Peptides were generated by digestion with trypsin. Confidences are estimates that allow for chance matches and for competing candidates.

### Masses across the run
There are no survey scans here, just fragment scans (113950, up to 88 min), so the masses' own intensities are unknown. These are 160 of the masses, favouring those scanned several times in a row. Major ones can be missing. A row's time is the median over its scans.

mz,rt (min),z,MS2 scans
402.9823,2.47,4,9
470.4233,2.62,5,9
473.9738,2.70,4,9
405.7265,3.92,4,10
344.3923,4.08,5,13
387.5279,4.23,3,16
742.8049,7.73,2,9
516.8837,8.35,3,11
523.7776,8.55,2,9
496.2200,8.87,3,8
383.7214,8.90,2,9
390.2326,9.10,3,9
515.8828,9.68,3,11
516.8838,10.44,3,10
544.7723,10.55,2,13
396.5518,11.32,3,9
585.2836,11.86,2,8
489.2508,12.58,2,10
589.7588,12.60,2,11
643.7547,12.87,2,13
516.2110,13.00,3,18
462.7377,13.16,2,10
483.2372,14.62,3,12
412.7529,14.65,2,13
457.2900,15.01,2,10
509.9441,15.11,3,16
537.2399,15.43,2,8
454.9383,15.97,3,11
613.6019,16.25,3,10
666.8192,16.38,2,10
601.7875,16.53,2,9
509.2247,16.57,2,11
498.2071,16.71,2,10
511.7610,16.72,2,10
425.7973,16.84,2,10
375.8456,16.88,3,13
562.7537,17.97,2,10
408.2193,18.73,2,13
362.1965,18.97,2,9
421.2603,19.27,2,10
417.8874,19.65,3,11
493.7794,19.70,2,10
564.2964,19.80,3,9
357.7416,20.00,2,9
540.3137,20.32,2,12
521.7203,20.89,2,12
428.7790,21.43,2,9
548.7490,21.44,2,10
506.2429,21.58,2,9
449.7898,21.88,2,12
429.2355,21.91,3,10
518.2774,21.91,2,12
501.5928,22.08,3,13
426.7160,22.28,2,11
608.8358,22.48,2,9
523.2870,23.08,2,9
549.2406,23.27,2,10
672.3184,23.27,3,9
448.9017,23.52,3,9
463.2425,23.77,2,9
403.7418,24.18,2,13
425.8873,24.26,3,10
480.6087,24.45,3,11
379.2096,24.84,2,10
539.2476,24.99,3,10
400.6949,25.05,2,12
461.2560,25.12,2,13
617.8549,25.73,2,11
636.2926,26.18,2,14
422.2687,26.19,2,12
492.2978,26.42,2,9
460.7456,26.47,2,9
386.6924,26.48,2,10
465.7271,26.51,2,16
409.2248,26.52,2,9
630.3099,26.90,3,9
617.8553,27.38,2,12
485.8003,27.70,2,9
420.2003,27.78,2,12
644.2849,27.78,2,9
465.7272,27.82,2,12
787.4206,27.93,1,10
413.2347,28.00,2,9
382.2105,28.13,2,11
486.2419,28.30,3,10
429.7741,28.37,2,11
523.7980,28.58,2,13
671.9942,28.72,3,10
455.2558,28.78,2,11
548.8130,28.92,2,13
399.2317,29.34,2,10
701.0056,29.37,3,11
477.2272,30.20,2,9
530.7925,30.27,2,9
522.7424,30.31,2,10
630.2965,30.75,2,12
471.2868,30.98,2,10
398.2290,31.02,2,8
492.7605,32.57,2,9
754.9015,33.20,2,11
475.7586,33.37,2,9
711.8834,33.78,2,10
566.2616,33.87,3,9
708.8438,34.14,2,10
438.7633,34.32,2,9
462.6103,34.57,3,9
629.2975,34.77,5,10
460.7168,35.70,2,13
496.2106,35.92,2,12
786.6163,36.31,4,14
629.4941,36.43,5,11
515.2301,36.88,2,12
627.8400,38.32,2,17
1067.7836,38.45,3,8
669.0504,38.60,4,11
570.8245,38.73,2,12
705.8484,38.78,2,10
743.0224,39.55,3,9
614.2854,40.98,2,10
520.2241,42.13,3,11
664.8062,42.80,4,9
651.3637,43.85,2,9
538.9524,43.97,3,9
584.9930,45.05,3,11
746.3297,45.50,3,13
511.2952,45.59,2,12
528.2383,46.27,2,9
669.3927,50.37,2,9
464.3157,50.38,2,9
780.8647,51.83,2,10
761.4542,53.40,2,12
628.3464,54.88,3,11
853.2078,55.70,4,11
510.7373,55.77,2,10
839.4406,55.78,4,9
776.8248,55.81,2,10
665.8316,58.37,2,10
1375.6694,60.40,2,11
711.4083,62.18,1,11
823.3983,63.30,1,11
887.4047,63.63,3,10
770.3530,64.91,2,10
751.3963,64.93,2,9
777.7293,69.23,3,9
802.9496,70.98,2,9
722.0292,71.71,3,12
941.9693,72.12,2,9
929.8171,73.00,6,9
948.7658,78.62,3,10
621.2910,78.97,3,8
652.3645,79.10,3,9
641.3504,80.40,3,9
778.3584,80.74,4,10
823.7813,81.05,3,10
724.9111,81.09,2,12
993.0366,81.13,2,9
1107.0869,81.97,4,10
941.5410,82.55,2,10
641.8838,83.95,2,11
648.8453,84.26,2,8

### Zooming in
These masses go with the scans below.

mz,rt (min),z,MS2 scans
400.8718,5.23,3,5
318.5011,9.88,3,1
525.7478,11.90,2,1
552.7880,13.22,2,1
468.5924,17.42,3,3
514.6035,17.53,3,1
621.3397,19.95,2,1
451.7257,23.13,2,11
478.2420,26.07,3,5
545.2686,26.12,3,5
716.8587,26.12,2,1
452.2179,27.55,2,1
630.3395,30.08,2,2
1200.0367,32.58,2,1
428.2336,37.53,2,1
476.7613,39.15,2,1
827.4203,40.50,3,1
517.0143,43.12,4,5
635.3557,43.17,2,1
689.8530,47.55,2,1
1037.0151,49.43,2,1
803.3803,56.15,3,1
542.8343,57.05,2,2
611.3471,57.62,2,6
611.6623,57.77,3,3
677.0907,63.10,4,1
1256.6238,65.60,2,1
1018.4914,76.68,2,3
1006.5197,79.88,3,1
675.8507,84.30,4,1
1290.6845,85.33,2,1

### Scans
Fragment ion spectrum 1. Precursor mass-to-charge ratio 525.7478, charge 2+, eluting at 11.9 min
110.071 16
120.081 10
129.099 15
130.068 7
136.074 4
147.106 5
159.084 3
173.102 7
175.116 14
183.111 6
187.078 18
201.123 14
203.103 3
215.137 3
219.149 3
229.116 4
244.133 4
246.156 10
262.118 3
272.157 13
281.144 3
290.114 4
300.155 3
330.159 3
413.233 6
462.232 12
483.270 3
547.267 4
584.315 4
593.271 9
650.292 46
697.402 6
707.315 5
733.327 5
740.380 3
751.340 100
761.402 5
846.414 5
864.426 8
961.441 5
Identified fragments:
246.156 → y2
462.232 → y4
593.271 → y5
650.292 → y6
751.340 → y7
864.426 → y8
300.155 → b3
733.327 → y7-H2O
846.414 → y8-H2O
961.441 → y9-H2O
272.157 → a3
201.123 → internal DL-CO
215.137 → internal LT
229.116 → internal DL
290.114 → internal TGM
Proposed sequence: ADLTGMSEAR
Confidence in the match: 0.99

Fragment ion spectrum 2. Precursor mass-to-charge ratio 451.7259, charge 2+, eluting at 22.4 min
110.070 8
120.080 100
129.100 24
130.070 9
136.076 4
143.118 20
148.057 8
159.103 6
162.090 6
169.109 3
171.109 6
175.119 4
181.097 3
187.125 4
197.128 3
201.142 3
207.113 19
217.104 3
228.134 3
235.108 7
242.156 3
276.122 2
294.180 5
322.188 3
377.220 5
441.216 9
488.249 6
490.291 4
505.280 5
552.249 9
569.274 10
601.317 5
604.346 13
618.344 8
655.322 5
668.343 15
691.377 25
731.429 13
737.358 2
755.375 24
Identified fragments:
294.180 → y2
441.216 → y3
569.274 → y4
668.343 → y5
755.375 → y6
235.108 → b2
377.220 → y3-CH4SO
505.280 → y4-CH4SO
552.249 → y4-NH3
604.346 → y5-CH4SO
691.377 → y6-CH4SO
737.358 → y6-H2O
207.113 → a2
228.134 → internal VQ
120.080 → Imm-F
Proposed sequence: FSVQM(ox)FK
Confidence in the match: 0.99

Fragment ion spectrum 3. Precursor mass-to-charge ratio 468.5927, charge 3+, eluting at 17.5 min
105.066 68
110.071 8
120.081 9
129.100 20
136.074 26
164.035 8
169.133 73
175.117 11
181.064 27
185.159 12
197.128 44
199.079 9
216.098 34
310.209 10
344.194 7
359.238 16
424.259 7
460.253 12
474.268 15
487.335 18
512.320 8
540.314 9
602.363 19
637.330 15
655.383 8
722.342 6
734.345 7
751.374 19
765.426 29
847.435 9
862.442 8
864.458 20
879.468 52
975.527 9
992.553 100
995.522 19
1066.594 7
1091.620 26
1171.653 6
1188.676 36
Identified fragments:
487.335 → y4
602.363 → y5
765.426 → y6
879.468 → y7
992.553 → y8
1091.620 → y9
1188.676 → y10
216.098 → b2
862.442 → y7-NH3
975.527 → y8-NH3
1171.653 → y10-NH3
169.133 → internal PV-CO
197.128 → internal PV
424.259 → internal PVLN
136.074 → Imm-Y
Proposed sequence: SQPVLNYDALRK
Confidence in the match: 0.99

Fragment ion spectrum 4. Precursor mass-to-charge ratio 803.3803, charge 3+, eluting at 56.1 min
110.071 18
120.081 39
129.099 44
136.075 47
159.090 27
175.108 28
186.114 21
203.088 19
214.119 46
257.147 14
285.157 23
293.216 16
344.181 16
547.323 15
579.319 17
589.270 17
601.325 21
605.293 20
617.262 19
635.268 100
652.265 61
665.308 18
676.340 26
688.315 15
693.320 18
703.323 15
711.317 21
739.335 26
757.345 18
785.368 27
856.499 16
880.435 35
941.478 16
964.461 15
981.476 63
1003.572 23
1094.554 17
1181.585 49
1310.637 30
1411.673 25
Identified fragments:
605.293 → y5
676.340 → y6
880.435 → y8
981.476 → y9
1094.554 → y10
1181.585 → y11
1310.637 → y12
1411.673 → y13
214.119 → b3
285.157 → b4
964.461 → y9-NH3
110.071 → Imm-H
120.081 → Imm-F
136.075 → Imm-Y
Proposed sequence: GGVAMAMYNTTESITGFAHSSFK via the M+1 peak
Confidence in the match: 0.90

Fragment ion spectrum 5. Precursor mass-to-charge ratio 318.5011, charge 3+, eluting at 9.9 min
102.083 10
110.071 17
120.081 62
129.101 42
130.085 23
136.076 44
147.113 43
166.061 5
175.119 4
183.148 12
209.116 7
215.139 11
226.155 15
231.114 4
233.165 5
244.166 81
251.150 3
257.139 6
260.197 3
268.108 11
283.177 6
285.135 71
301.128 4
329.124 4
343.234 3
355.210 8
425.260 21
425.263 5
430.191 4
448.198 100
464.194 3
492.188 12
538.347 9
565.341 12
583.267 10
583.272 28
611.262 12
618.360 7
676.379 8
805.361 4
Identified fragments:
147.113 → y1
244.166 → y2
343.234 → y3
285.135 → b2
448.198 → b3
611.262 → b4
129.101 → y1-H2O
130.085 → y1-NH3
226.155 → y2-H2O
430.191 → b3-H2O
257.139 → a2
583.267 → a4
301.128 → internal HY
464.194 → internal HYY
110.071 → Imm-H
120.081 → Imm-F
136.076 → Imm-Y
Proposed sequence: FHYYVPK
Confidence in the match: 0.99

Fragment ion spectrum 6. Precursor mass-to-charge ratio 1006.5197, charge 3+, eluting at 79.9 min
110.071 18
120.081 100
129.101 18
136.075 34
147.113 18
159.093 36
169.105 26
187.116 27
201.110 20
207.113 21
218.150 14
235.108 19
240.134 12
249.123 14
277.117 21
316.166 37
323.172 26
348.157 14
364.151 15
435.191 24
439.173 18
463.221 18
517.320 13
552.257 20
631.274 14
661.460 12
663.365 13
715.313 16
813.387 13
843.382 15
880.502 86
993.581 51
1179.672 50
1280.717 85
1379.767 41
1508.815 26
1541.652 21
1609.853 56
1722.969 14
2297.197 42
Identified fragments:
147.113 → y1
218.150 → y2
880.502 → y8
993.581 → y9
1179.672 → y10
1280.717 → y11
1379.767 → y12
1508.815 → y13
1609.853 → y14
1722.969 → y15
2297.197 → y21
463.221 → b4
129.101 → y1-H2O
316.166 → b3-H2O
631.274 → b6-NH3
207.113 → internal SF-CO
235.108 → internal SF
249.123 → internal FE-CO
277.117 → internal FE
348.157 → internal FEA
364.151 → internal SFE
110.071 → Imm-H
120.081 → Imm-F
159.093 → Imm-W
Proposed sequence: VSFEANASSAESLITEVTWIGNHQILAK via the M+2 peak
Confidence in the match: 0.85

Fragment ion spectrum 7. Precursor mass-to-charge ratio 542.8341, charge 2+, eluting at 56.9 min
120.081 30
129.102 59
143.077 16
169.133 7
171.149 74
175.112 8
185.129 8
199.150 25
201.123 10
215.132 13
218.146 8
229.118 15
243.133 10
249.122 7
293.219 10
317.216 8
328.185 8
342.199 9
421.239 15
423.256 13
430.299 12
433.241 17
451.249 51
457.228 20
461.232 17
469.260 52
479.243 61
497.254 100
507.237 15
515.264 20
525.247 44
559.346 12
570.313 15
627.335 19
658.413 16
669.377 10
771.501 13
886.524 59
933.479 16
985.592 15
Identified fragments:
218.146 → y2
317.216 → y3
430.299 → y4
559.346 → y5
658.413 → y6
771.501 → y7
886.524 → y8
985.592 → y9
129.102 → y1-H2O
201.123 → y2-NH3
171.149 → a2
328.185 → internal VDL
342.199 → internal LVE
457.228 → internal DLVE
Proposed sequence: VVDLVELVAK
Confidence in the match: 0.99

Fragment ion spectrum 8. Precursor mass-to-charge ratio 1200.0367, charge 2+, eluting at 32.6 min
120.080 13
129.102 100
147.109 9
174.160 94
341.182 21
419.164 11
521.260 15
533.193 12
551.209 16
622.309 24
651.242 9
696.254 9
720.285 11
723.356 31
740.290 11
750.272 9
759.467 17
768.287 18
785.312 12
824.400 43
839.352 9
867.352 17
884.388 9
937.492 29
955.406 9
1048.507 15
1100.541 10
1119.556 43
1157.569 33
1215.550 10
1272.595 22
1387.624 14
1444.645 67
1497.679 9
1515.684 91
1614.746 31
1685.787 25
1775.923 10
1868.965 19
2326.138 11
Identified fragments:
521.260 → y5
622.309 → y6
723.356 → y7
824.400 → y8
937.492 → y9
1100.541 → y10
1157.569 → y11
1272.595 → y12
1387.624 → y13
1444.645 → y14
1515.684 → y15
1614.746 → y16
1685.787 → y17
551.209 → b5
785.312 → b7
884.388 → b8
955.406 → b9
129.102 → y1-H2O
1497.679 → y15-H2O
533.193 → b5-H2O
696.254 → b6-H2O
768.287 → b7-NH3
867.352 → b8-NH3
120.080 → Imm-F
Proposed sequence: FSDNSYAVAGDDGYLTTTTDASK
Confidence in the match: 0.90

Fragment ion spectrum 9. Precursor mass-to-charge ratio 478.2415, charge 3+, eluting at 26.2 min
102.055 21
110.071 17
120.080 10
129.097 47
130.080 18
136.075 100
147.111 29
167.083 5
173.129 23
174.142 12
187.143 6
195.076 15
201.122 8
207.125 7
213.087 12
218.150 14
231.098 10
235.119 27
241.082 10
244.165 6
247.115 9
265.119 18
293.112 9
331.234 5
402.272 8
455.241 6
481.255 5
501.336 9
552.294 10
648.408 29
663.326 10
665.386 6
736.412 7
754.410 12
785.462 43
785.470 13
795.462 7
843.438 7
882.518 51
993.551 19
Identified fragments:
147.111 → y1
218.150 → y2
331.234 → y3
402.272 → y4
501.336 → y5
648.408 → y6
785.470 → y7
882.518 → y8
201.122 → y2-NH3
993.551 → y9-H2O
241.082 → b2-H2O
102.055 → a1
231.098 → a2
207.125 → internal PH-CO
235.119 → internal PH
265.119 → internal EY-CO
293.112 → internal EY
455.241 → internal HFVA
481.255 → internal PHFV
552.294 → internal PHFVA
110.071 → Imm-H
120.080 → Imm-F
136.075 → Imm-Y
Proposed sequence: EEYEPHFVALAK
Confidence in the match: 0.99

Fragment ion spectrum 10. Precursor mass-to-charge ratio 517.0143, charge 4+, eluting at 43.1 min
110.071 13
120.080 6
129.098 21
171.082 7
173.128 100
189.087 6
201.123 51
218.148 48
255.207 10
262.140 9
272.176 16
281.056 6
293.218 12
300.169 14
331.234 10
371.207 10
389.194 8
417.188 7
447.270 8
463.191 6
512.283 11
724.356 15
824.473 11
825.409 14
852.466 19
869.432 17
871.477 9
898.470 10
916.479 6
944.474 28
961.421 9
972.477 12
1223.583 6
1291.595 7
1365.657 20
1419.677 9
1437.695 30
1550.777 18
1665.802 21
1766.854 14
Identified fragments:
262.140 → y2
512.283 → y4
724.356 → y6
825.409 → y7
972.477 → y8
1223.583 → y10
1365.657 → y12
201.123 → b2
1419.677 → y13-NH3
173.128 → a2
110.071 → Imm-H
120.080 → Imm-F
Proposed sequence: SLVTDLAAANHFTPDHLDK
Confidence in the match: 0.90

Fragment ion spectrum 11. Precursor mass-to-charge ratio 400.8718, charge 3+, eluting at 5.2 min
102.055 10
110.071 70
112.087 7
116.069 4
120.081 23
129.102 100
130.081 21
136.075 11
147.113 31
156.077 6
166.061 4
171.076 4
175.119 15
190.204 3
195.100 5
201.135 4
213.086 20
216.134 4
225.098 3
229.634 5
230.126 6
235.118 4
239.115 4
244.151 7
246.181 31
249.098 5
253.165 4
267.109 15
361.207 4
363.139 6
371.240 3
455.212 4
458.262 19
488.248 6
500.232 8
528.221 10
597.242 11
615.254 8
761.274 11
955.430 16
Identified fragments:
147.113 → y1
246.181 → y2
361.207 → y3
458.262 → y4
229.634 → y4^2
267.109 → b2
528.221 → b4
615.254 → b5
955.430 → b8
129.102 → y1-H2O
249.098 → b2-H2O
363.139 → b3-H2O
597.242 → b5-H2O
239.115 → a2
213.086 → internal PD
216.134 → internal SK
102.055 → Imm-E
110.071 → Imm-H
120.081 → Imm-F
Proposed sequence: HENFSKPDVK
Confidence in the match: 0.99

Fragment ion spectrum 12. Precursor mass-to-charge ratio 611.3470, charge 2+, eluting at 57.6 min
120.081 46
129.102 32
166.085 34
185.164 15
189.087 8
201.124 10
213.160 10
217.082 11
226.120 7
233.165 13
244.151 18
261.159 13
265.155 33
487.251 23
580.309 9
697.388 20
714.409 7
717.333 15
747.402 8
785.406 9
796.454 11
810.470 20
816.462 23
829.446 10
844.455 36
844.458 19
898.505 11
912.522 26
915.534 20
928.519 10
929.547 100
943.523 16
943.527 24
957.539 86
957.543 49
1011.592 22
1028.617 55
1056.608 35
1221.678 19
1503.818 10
Identified fragments:
166.085 → y1
265.155 → y2
487.251 → b4
697.388 → b6
844.455 → b7
957.539 → b8
1056.608 → b9
226.120 → b2-H2O
816.462 → a7
929.547 → a8
1028.617 → a9
120.081 → Imm-F
Proposed sequence: KDDKPLFLVF
Confidence in the match: 0.99

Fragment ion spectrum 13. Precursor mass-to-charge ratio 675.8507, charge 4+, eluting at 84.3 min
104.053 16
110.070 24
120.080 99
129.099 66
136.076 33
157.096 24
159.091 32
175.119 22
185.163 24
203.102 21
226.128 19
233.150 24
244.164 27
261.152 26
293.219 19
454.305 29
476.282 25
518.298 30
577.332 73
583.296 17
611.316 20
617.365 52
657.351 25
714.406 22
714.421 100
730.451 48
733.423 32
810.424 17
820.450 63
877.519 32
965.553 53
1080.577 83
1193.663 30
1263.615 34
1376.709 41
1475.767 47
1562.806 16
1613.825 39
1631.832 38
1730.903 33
Identified fragments:
175.119 → y1
476.282 → y4
577.332 → y5
733.423 → y7
820.450 → y8
1263.615 → b11
1376.709 → b12
1475.767 → b13
1562.806 → b14
1631.832 → b15-H2O
1730.903 → b16-H2O
104.053 → Imm-M
110.070 → Imm-H
136.076 → Imm-Y
Proposed sequence: LPQPDYANLNHLVSSVMSGVTTSLR via the M+1 peak
Confidence in the match: 0.90

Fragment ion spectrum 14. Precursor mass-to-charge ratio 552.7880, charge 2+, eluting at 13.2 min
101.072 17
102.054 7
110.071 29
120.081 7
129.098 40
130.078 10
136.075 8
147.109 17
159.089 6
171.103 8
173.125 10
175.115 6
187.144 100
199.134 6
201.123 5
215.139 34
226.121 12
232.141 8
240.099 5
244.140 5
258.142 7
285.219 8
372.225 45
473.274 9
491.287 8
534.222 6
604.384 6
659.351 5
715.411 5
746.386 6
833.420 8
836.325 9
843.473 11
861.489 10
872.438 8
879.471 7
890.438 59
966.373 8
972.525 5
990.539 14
Identified fragments:
372.225 → y3
473.274 → y4
659.351 → y5
746.386 → y6
833.420 → y7
890.438 → y8
215.139 → b2
258.142 → y2-NH3
872.438 → y8-H2O
187.144 → a2
226.121 → internal PQ
101.072 → Imm-Q
Proposed sequence: TLGSSWTPQK
Confidence in the match: 0.99

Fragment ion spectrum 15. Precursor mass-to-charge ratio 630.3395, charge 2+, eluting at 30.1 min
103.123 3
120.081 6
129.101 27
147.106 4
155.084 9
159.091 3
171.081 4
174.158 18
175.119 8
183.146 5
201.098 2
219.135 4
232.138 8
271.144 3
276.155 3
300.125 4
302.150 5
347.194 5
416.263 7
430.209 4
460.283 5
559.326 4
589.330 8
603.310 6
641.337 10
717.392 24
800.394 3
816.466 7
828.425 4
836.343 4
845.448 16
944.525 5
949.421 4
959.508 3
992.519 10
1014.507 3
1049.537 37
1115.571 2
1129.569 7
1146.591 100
Identified fragments:
175.119 → y1
460.283 → y4
589.330 → y5
717.392 → y6
845.448 → y7
992.519 → y8
1049.537 → y9
1146.591 → y10
800.394 → b7
828.425 → y7-NH3
1129.569 → y10-NH3
302.150 → internal PGF
430.209 → internal PGFQ
120.081 → Imm-F
Proposed sequence: IPGFQQELATR
Confidence in the match: 0.99

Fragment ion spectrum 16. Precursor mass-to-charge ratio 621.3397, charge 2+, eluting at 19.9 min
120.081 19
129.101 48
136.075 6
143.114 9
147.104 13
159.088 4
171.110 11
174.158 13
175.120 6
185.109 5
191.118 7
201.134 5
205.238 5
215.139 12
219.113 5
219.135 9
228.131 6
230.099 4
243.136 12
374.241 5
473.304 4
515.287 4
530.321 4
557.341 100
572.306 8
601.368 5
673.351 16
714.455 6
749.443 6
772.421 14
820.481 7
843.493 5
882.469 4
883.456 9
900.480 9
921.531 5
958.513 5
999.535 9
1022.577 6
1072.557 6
Identified fragments:
515.287 → y5
572.306 → y6
673.351 → y7
772.421 → y8
900.480 → y9
999.535 → y10
243.136 → b2
882.469 → y9-H2O
883.456 → y9-NH3
215.139 → a2
Proposed sequence: ELVQVTGPDGVK
Confidence in the match: 0.99

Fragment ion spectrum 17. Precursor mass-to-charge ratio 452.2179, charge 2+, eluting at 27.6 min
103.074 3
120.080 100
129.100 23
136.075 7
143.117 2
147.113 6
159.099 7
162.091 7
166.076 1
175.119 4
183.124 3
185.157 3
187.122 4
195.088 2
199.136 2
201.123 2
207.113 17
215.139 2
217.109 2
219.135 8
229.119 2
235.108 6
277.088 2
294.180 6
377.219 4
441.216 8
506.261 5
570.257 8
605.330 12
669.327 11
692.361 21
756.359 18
Compared with scan 2, this peptide measures about 0.98 Da heavier. The peaks in common include scan 2's b2, y2 and y3. Shifted by that mass: scan 2's y4 to 570.257, y5 to 669.327, y6 to 756.359.
Identified fragments:
147.113 → y1
294.180 → y2
441.216 → y3
570.257 → y4
669.327 → y5
756.359 → y6
235.108 → b2
377.219 → y3-CH4SO
506.261 → y4-CH4SO
605.330 → y5-CH4SO
692.361 → y6-CH4SO
207.113 → a2
201.123 → internal VQ(deam)-CO
229.119 → internal VQ(deam)
120.080 → Imm-F
Proposed sequence: FSVQ(deam)M(ox)FK
Confidence in the match: 0.99

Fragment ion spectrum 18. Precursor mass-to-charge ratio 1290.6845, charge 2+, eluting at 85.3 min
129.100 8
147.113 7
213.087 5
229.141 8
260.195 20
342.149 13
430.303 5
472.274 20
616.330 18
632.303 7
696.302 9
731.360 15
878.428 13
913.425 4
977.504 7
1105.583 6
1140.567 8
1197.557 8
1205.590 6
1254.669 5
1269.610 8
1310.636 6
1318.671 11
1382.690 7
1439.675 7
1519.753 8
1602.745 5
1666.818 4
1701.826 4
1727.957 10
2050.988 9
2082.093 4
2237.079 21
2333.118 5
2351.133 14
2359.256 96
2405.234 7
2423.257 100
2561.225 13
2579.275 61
Identified fragments:
147.113 → y1
260.195 → y2
430.303 → y4
1105.583 → y10
1727.957 → y16
2082.093 → y20
2423.257 → y23
2359.256 → y23-CH4SO
2405.234 → y23-H2O
129.100 → a2
342.149 → internal PPM(ox)
Proposed sequence: GVPPM(ox)PAGEPVLEAIFEVDANGILK via the M+1 peak
Confidence in the match: 0.55
Other contenders: GVP(ox)PMPAGEPVLEAIFEVDANGILK via the M+1 peak (confidence 0.10); GVPP(ox)MPAGEPVLEAIFEVDANGILK via the M+1 peak (confidence 0.10)
Localization is not certain.

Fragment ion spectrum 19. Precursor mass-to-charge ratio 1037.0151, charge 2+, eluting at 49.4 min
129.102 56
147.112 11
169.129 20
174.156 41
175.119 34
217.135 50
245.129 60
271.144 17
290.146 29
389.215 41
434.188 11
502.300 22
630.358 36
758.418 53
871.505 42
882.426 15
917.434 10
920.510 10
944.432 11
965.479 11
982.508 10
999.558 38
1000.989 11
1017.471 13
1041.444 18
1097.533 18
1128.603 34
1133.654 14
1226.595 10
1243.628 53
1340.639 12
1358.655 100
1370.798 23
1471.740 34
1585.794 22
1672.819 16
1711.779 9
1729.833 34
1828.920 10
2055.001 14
Identified fragments:
175.119 → y1
290.146 → y2
389.215 → y3
502.300 → y4
630.358 → y5
758.418 → y6
871.505 → y7
999.558 → y8
1128.603 → y9
1243.628 → y10
1358.655 → y11
1471.740 → y12
1585.794 → y13
1672.819 → y14
1729.833 → y15
1828.920 → y16
245.129 → b2
1226.595 → y10-NH3
1340.639 → y11-H2O
217.135 → a2
Proposed sequence: IMVGSNLDDEQLQQIVDR
Confidence in the match: 0.99

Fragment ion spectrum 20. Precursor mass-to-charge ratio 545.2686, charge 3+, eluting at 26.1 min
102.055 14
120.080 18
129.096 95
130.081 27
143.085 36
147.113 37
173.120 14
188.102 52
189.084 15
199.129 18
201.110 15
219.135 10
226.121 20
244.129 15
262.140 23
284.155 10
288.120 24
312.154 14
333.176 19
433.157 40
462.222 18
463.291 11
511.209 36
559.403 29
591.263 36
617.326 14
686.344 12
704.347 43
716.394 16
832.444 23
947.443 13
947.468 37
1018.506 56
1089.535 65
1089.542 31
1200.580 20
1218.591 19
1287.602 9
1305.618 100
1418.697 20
Identified fragments:
147.113 → y1
262.140 → y2
333.176 → y3
462.222 → y4
591.263 → y5
704.347 → y6
832.444 → y7
947.468 → y8
1018.506 → y9
1089.542 → y10
1218.591 → y11
1305.618 → y12
1418.697 → y13
244.129 → y2-H2O
686.344 → y6-H2O
1200.580 → y11-H2O
1287.602 → y12-H2O
312.154 → b3-NH3
188.102 → a2
288.120 → internal SEA
102.055 → Imm-E
Proposed sequence: NTLSEAADKIEEADK
Confidence in the match: 0.99

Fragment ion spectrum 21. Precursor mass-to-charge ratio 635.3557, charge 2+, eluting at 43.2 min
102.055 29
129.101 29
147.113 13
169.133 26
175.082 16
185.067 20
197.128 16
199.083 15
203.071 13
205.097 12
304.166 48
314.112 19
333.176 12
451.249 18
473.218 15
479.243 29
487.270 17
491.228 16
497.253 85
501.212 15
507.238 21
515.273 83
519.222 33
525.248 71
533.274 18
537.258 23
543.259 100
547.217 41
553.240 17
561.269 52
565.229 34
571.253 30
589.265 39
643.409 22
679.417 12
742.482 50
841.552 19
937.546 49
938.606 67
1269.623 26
Identified fragments:
147.113 → y1
643.409 → y6
742.482 → y7
841.552 → y8
938.606 → y9
129.101 → y1-H2O
102.055 → Imm-E
Proposed sequence: DSEPVVQLAALK
Confidence in the match: 0.90

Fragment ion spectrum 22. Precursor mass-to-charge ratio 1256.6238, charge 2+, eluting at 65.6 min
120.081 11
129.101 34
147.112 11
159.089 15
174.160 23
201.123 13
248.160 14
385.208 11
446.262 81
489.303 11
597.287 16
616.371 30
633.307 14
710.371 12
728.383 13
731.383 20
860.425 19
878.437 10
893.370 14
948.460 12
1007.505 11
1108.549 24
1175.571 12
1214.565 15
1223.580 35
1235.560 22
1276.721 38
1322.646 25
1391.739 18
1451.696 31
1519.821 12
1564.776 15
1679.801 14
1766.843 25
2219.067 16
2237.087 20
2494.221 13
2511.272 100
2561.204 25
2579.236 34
Identified fragments:
147.112 → y1
248.160 → y2
446.262 → y4
616.371 → y6
731.383 → y7
860.425 → y8
1007.505 → y9
1108.549 → y10
1223.580 → y11
1322.646 → y12
1451.696 → y13
1564.776 → y14
1679.801 → y15
1766.843 → y16
201.123 → b2
633.307 → b6
948.460 → b9
129.101 → y1-H2O
385.208 → b4-H2O
728.383 → b7-H2O
120.081 → Imm-F
Proposed sequence: SLTTETLSDIEVDTFEDGLPTTK
Confidence in the match: 0.90

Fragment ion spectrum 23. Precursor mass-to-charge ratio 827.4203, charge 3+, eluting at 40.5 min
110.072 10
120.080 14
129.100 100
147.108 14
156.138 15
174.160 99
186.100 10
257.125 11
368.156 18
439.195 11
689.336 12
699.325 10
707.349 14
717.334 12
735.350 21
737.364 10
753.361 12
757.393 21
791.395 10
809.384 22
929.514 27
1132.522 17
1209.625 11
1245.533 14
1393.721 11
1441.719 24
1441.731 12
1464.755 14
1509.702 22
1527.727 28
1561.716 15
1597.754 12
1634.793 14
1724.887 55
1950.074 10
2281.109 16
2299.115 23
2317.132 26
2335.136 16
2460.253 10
Identified fragments:
1132.522 → y9
1441.731 → y12
1724.887 → y15
257.125 → b2
735.350 → y6-NH3
368.156 → b3-NH3
439.195 → b4-NH3
737.364 → b7-H2O
791.395 → b15-H2O^2
110.072 → Imm-H
120.080 → Imm-F
Proposed sequence: QQQAGQ(deam)IPVSPIVHDQDTFELK via the M+1 peak
Confidence in the match: 0.25
Other contenders: QQQ(deam)AGQIPVSPIVHDQDTFELK via the M+1 peak (confidence 0.25); QQQAGQIPVSPIVHDQDTFELK via the M+2 peak (confidence 0.05)
A deamidated peptide is hard to tell from a heavier isotope of the unmodified one.

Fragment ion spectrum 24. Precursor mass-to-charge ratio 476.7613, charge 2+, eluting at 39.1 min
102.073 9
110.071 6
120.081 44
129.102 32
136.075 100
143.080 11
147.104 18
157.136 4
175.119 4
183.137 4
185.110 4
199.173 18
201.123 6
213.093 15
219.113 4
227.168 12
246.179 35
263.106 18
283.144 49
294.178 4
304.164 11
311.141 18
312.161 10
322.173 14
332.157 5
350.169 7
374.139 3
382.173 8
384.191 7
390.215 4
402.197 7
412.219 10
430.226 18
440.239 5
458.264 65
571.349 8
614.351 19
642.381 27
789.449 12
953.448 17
Identified fragments:
246.179 → y2
458.264 → y4
571.349 → y5
642.381 → y6
789.449 → y7
311.141 → b2
382.173 → b3
129.102 → y1-H2O
283.144 → a2
219.113 → internal FA
120.081 → Imm-F
136.075 → Imm-Y
Proposed sequence: YFAIPDVK
Confidence in the match: 0.99

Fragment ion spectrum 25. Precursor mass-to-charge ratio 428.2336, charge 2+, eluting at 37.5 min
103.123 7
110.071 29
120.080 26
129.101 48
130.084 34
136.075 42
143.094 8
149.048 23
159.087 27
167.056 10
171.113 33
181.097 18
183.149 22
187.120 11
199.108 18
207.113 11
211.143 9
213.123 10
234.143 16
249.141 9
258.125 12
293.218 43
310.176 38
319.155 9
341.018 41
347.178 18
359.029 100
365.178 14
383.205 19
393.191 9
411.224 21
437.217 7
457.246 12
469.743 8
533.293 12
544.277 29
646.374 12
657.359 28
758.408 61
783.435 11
Identified fragments:
310.176 → y2
457.246 → y3
544.277 → y4
657.359 → y5
758.408 → y6
199.108 → b2
129.101 → y1-H2O
130.084 → y1-NH3
181.097 → b2-H2O
171.113 → a2
120.080 → Imm-F
136.075 → Imm-Y
Proposed sequence: PTLSFYK
Confidence in the match: 0.99

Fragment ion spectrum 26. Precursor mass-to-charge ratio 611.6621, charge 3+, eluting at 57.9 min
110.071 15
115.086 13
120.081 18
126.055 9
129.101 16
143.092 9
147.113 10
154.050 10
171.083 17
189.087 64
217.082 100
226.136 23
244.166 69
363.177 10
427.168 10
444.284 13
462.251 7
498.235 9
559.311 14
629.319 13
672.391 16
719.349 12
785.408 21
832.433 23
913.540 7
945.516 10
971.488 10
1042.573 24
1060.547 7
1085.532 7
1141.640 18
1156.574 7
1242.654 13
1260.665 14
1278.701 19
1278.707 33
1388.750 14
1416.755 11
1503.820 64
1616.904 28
Identified fragments:
147.113 → y1
244.166 → y2
444.284 → y4
559.311 → y5
672.391 → y6
913.540 → y8
1042.573 → y9
1141.640 → y10
1278.707 → y11
1503.820 → y13
1616.904 → y14
217.082 → b2
129.101 → y1-H2O
1388.750 → y12-H2O
629.319 → b11-NH3^2
189.087 → a2
363.177 → internal PQH
719.349 → internal PQHVEQ
110.071 → Imm-H
Proposed sequence: SELPQHVEQLLDSLPK
Confidence in the match: 0.99
Likely interfering peptide: AANDSFAANWGVMVSHR (3+), giving y7 785.408, y8 971.488, y9 1085.532, y10 1156.574

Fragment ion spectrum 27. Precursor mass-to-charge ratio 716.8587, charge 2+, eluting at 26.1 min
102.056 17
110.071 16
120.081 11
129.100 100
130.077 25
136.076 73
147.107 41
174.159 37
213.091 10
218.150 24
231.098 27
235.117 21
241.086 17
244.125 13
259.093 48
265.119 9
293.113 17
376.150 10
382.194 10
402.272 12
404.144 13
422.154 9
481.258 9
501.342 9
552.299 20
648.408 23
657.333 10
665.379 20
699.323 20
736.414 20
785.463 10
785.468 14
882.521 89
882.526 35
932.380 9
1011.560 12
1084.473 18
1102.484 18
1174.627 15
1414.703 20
Same neutral mass as scan 9, at another charge and at about the same time. Shared peaks include that scan's y2, y4, y5, y6, y7 and y8.
Identified fragments:
218.150 → y2
402.272 → y4
501.342 → y5
648.408 → y6
785.468 → y7
882.521 → y8
1011.560 → y9
1174.627 → y10
259.093 → b2
422.154 → b3
932.380 → b7
1102.484 → b9
404.144 → b3-H2O
1084.473 → b9-H2O
102.056 → a1
231.098 → a2
235.117 → internal PH
265.119 → internal EY-CO
293.113 → internal EY
481.258 → internal PHFV
665.379 → internal PHFVAL
110.071 → Imm-H
120.081 → Imm-F
136.076 → Imm-Y
Proposed sequence: EEYEPHFVALAK
Confidence in the match: 0.99

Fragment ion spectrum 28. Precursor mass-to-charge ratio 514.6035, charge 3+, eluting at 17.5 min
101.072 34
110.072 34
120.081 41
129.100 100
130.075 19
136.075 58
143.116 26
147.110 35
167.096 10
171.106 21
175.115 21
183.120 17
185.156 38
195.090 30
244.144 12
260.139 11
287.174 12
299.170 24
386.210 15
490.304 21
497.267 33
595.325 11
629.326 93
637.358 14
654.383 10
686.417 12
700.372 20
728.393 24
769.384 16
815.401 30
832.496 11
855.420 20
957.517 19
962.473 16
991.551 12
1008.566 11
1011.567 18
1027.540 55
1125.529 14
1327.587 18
Identified fragments:
287.174 → y5^2
686.417 → y6
244.144 → a2
110.072 → Imm-H
Proposed sequence: DRAEHVM(ox)LVDLAR via the M+1 peak
Confidence in the match: 0.45

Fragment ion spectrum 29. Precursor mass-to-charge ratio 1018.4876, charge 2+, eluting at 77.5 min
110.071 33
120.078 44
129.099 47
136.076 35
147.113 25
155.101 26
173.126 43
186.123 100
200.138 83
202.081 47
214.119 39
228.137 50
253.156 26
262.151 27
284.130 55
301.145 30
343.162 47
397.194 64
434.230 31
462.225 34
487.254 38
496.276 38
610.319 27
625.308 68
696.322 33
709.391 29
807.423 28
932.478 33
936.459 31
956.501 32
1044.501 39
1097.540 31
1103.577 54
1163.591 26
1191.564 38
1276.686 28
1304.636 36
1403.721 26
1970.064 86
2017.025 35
Identified fragments:
147.113 → y1
487.254 → y4
1097.540 → y9
186.123 → b2
301.145 → b3
120.078 → Imm-F
136.076 → Imm-Y
Proposed sequence: GKDYYALQTFFNTPNEK
Confidence in the match: 0.45

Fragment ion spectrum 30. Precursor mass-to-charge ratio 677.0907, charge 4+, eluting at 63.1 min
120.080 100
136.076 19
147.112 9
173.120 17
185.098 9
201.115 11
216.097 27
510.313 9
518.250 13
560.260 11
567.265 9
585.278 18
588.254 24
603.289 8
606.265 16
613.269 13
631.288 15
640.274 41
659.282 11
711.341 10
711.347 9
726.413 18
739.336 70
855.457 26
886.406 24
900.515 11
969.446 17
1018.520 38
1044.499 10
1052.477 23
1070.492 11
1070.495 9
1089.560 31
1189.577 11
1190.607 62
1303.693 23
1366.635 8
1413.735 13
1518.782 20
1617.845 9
Identified fragments:
147.112 → y1
726.413 → y6
855.457 → y7
1018.520 → y8
1089.560 → y9
1190.607 → y10
1303.693 → y11
1518.782 → y13
1617.845 → y14
640.274 → b7
739.336 → b8
886.406 → b9
1413.735 → y12-H2O
969.446 → b10-H2O
1070.492 → b11-H2O
585.278 → b12-H2O^2
711.341 → a8
216.097 → internal SQ
120.080 → Imm-F
136.076 → Imm-Y
Proposed sequence: AAAHSSDVFTTVSQITAYESEHLLK
Confidence in the match: 0.99

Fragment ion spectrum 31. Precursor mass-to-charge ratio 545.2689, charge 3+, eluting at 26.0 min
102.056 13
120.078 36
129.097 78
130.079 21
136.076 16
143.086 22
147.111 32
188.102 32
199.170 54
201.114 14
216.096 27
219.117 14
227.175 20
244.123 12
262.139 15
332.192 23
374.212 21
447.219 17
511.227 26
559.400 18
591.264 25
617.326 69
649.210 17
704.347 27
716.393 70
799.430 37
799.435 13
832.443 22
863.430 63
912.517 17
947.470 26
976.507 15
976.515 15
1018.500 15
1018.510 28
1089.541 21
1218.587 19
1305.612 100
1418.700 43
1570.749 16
Same precursor as scan 20 and at about the same time. Recurring here: scan 20's y6, y7, y8, y9, y10, y11, y12 and y13.
Identified fragments:
147.111 → y1
262.139 → y2
591.264 → y5
704.347 → y6
832.443 → y7
947.470 → y8
1018.510 → y9
1089.541 → y10
1218.587 → y11
1305.612 → y12
1418.700 → y13
216.096 → b2
188.102 → a2
102.056 → Imm-E
Proposed sequence: NTLSEAADKIEEADK
Confidence in the match: 0.99

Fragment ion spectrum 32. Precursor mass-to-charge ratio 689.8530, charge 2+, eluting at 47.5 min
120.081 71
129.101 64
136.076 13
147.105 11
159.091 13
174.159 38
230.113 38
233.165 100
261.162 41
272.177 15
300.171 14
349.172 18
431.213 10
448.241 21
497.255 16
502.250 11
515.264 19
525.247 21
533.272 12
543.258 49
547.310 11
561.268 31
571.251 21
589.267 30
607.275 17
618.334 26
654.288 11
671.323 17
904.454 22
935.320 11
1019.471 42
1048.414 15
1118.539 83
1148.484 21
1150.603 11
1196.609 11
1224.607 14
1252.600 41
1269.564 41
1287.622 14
Identified fragments:
349.172 → y3
448.241 → y4
547.310 → y5
904.454 → y8
1019.471 → y9
1118.539 → y10
261.162 → b2
129.101 → y1-H2O
431.213 → y4-NH3
233.165 → a2
120.081 → Imm-F
159.091 → Imm-W
Proposed sequence: FIVDGNWVVSDK
Confidence in the match: 0.99

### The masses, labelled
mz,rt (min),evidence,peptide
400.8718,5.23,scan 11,HENFSKPDVK
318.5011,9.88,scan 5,FHYYVPK
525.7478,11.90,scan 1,ADLTGMSEAR
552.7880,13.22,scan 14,TLGSSWTPQK
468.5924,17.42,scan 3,SQPVLNYDALRK
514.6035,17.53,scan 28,DRAEHVM(ox)LVDLAR via the M+1 peak (only a guess)
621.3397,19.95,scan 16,ELVQVTGPDGVK
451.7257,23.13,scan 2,FSVQM(ox)FK
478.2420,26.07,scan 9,EEYEPHFVALAK
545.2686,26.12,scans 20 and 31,NTLSEAADKIEEADK
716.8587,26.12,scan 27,EEYEPHFVALAK
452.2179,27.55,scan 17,FSVQ(deam)M(ox)FK
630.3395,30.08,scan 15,IPGFQQELATR
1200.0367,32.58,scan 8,FSDNSYAVAGDDGYLTTTTDASK
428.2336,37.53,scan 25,PTLSFYK
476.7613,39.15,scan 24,YFAIPDVK
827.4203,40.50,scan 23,QQQAGQ(deam)IPVSPIVHDQDTFELK via the M+1 peak (only a guess)
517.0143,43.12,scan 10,SLVTDLAAANHFTPDHLDK
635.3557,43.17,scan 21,DSEPVVQLAALK
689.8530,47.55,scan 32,FIVDGNWVVSDK
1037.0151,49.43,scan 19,IMVGSNLDDEQLQQIVDR
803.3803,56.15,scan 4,GGVAMAMYNTTESITGFAHSSFK via the M+1 peak
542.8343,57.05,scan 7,VVDLVELVAK
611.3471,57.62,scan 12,KDDKPLFLVF
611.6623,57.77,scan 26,SELPQHVEQLLDSLPK
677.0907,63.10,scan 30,AAAHSSDVFTTVSQITAYESEHLLK
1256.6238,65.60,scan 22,SLTTETLSDIEVDTFEDGLPTTK
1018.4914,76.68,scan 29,GKDYYALQTFFNTPNEK (only a guess)
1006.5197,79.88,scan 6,VSFEANASSAESLITEVTWIGNHQILAK via the M+2 peak
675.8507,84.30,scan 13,LPQPDYANLNHLVSSVMSGVTTSLR via the M+1 peak
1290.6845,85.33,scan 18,GVPPM(ox)PAGEPVLEAIFEVDANGILK via the M+1 peak (uncertain)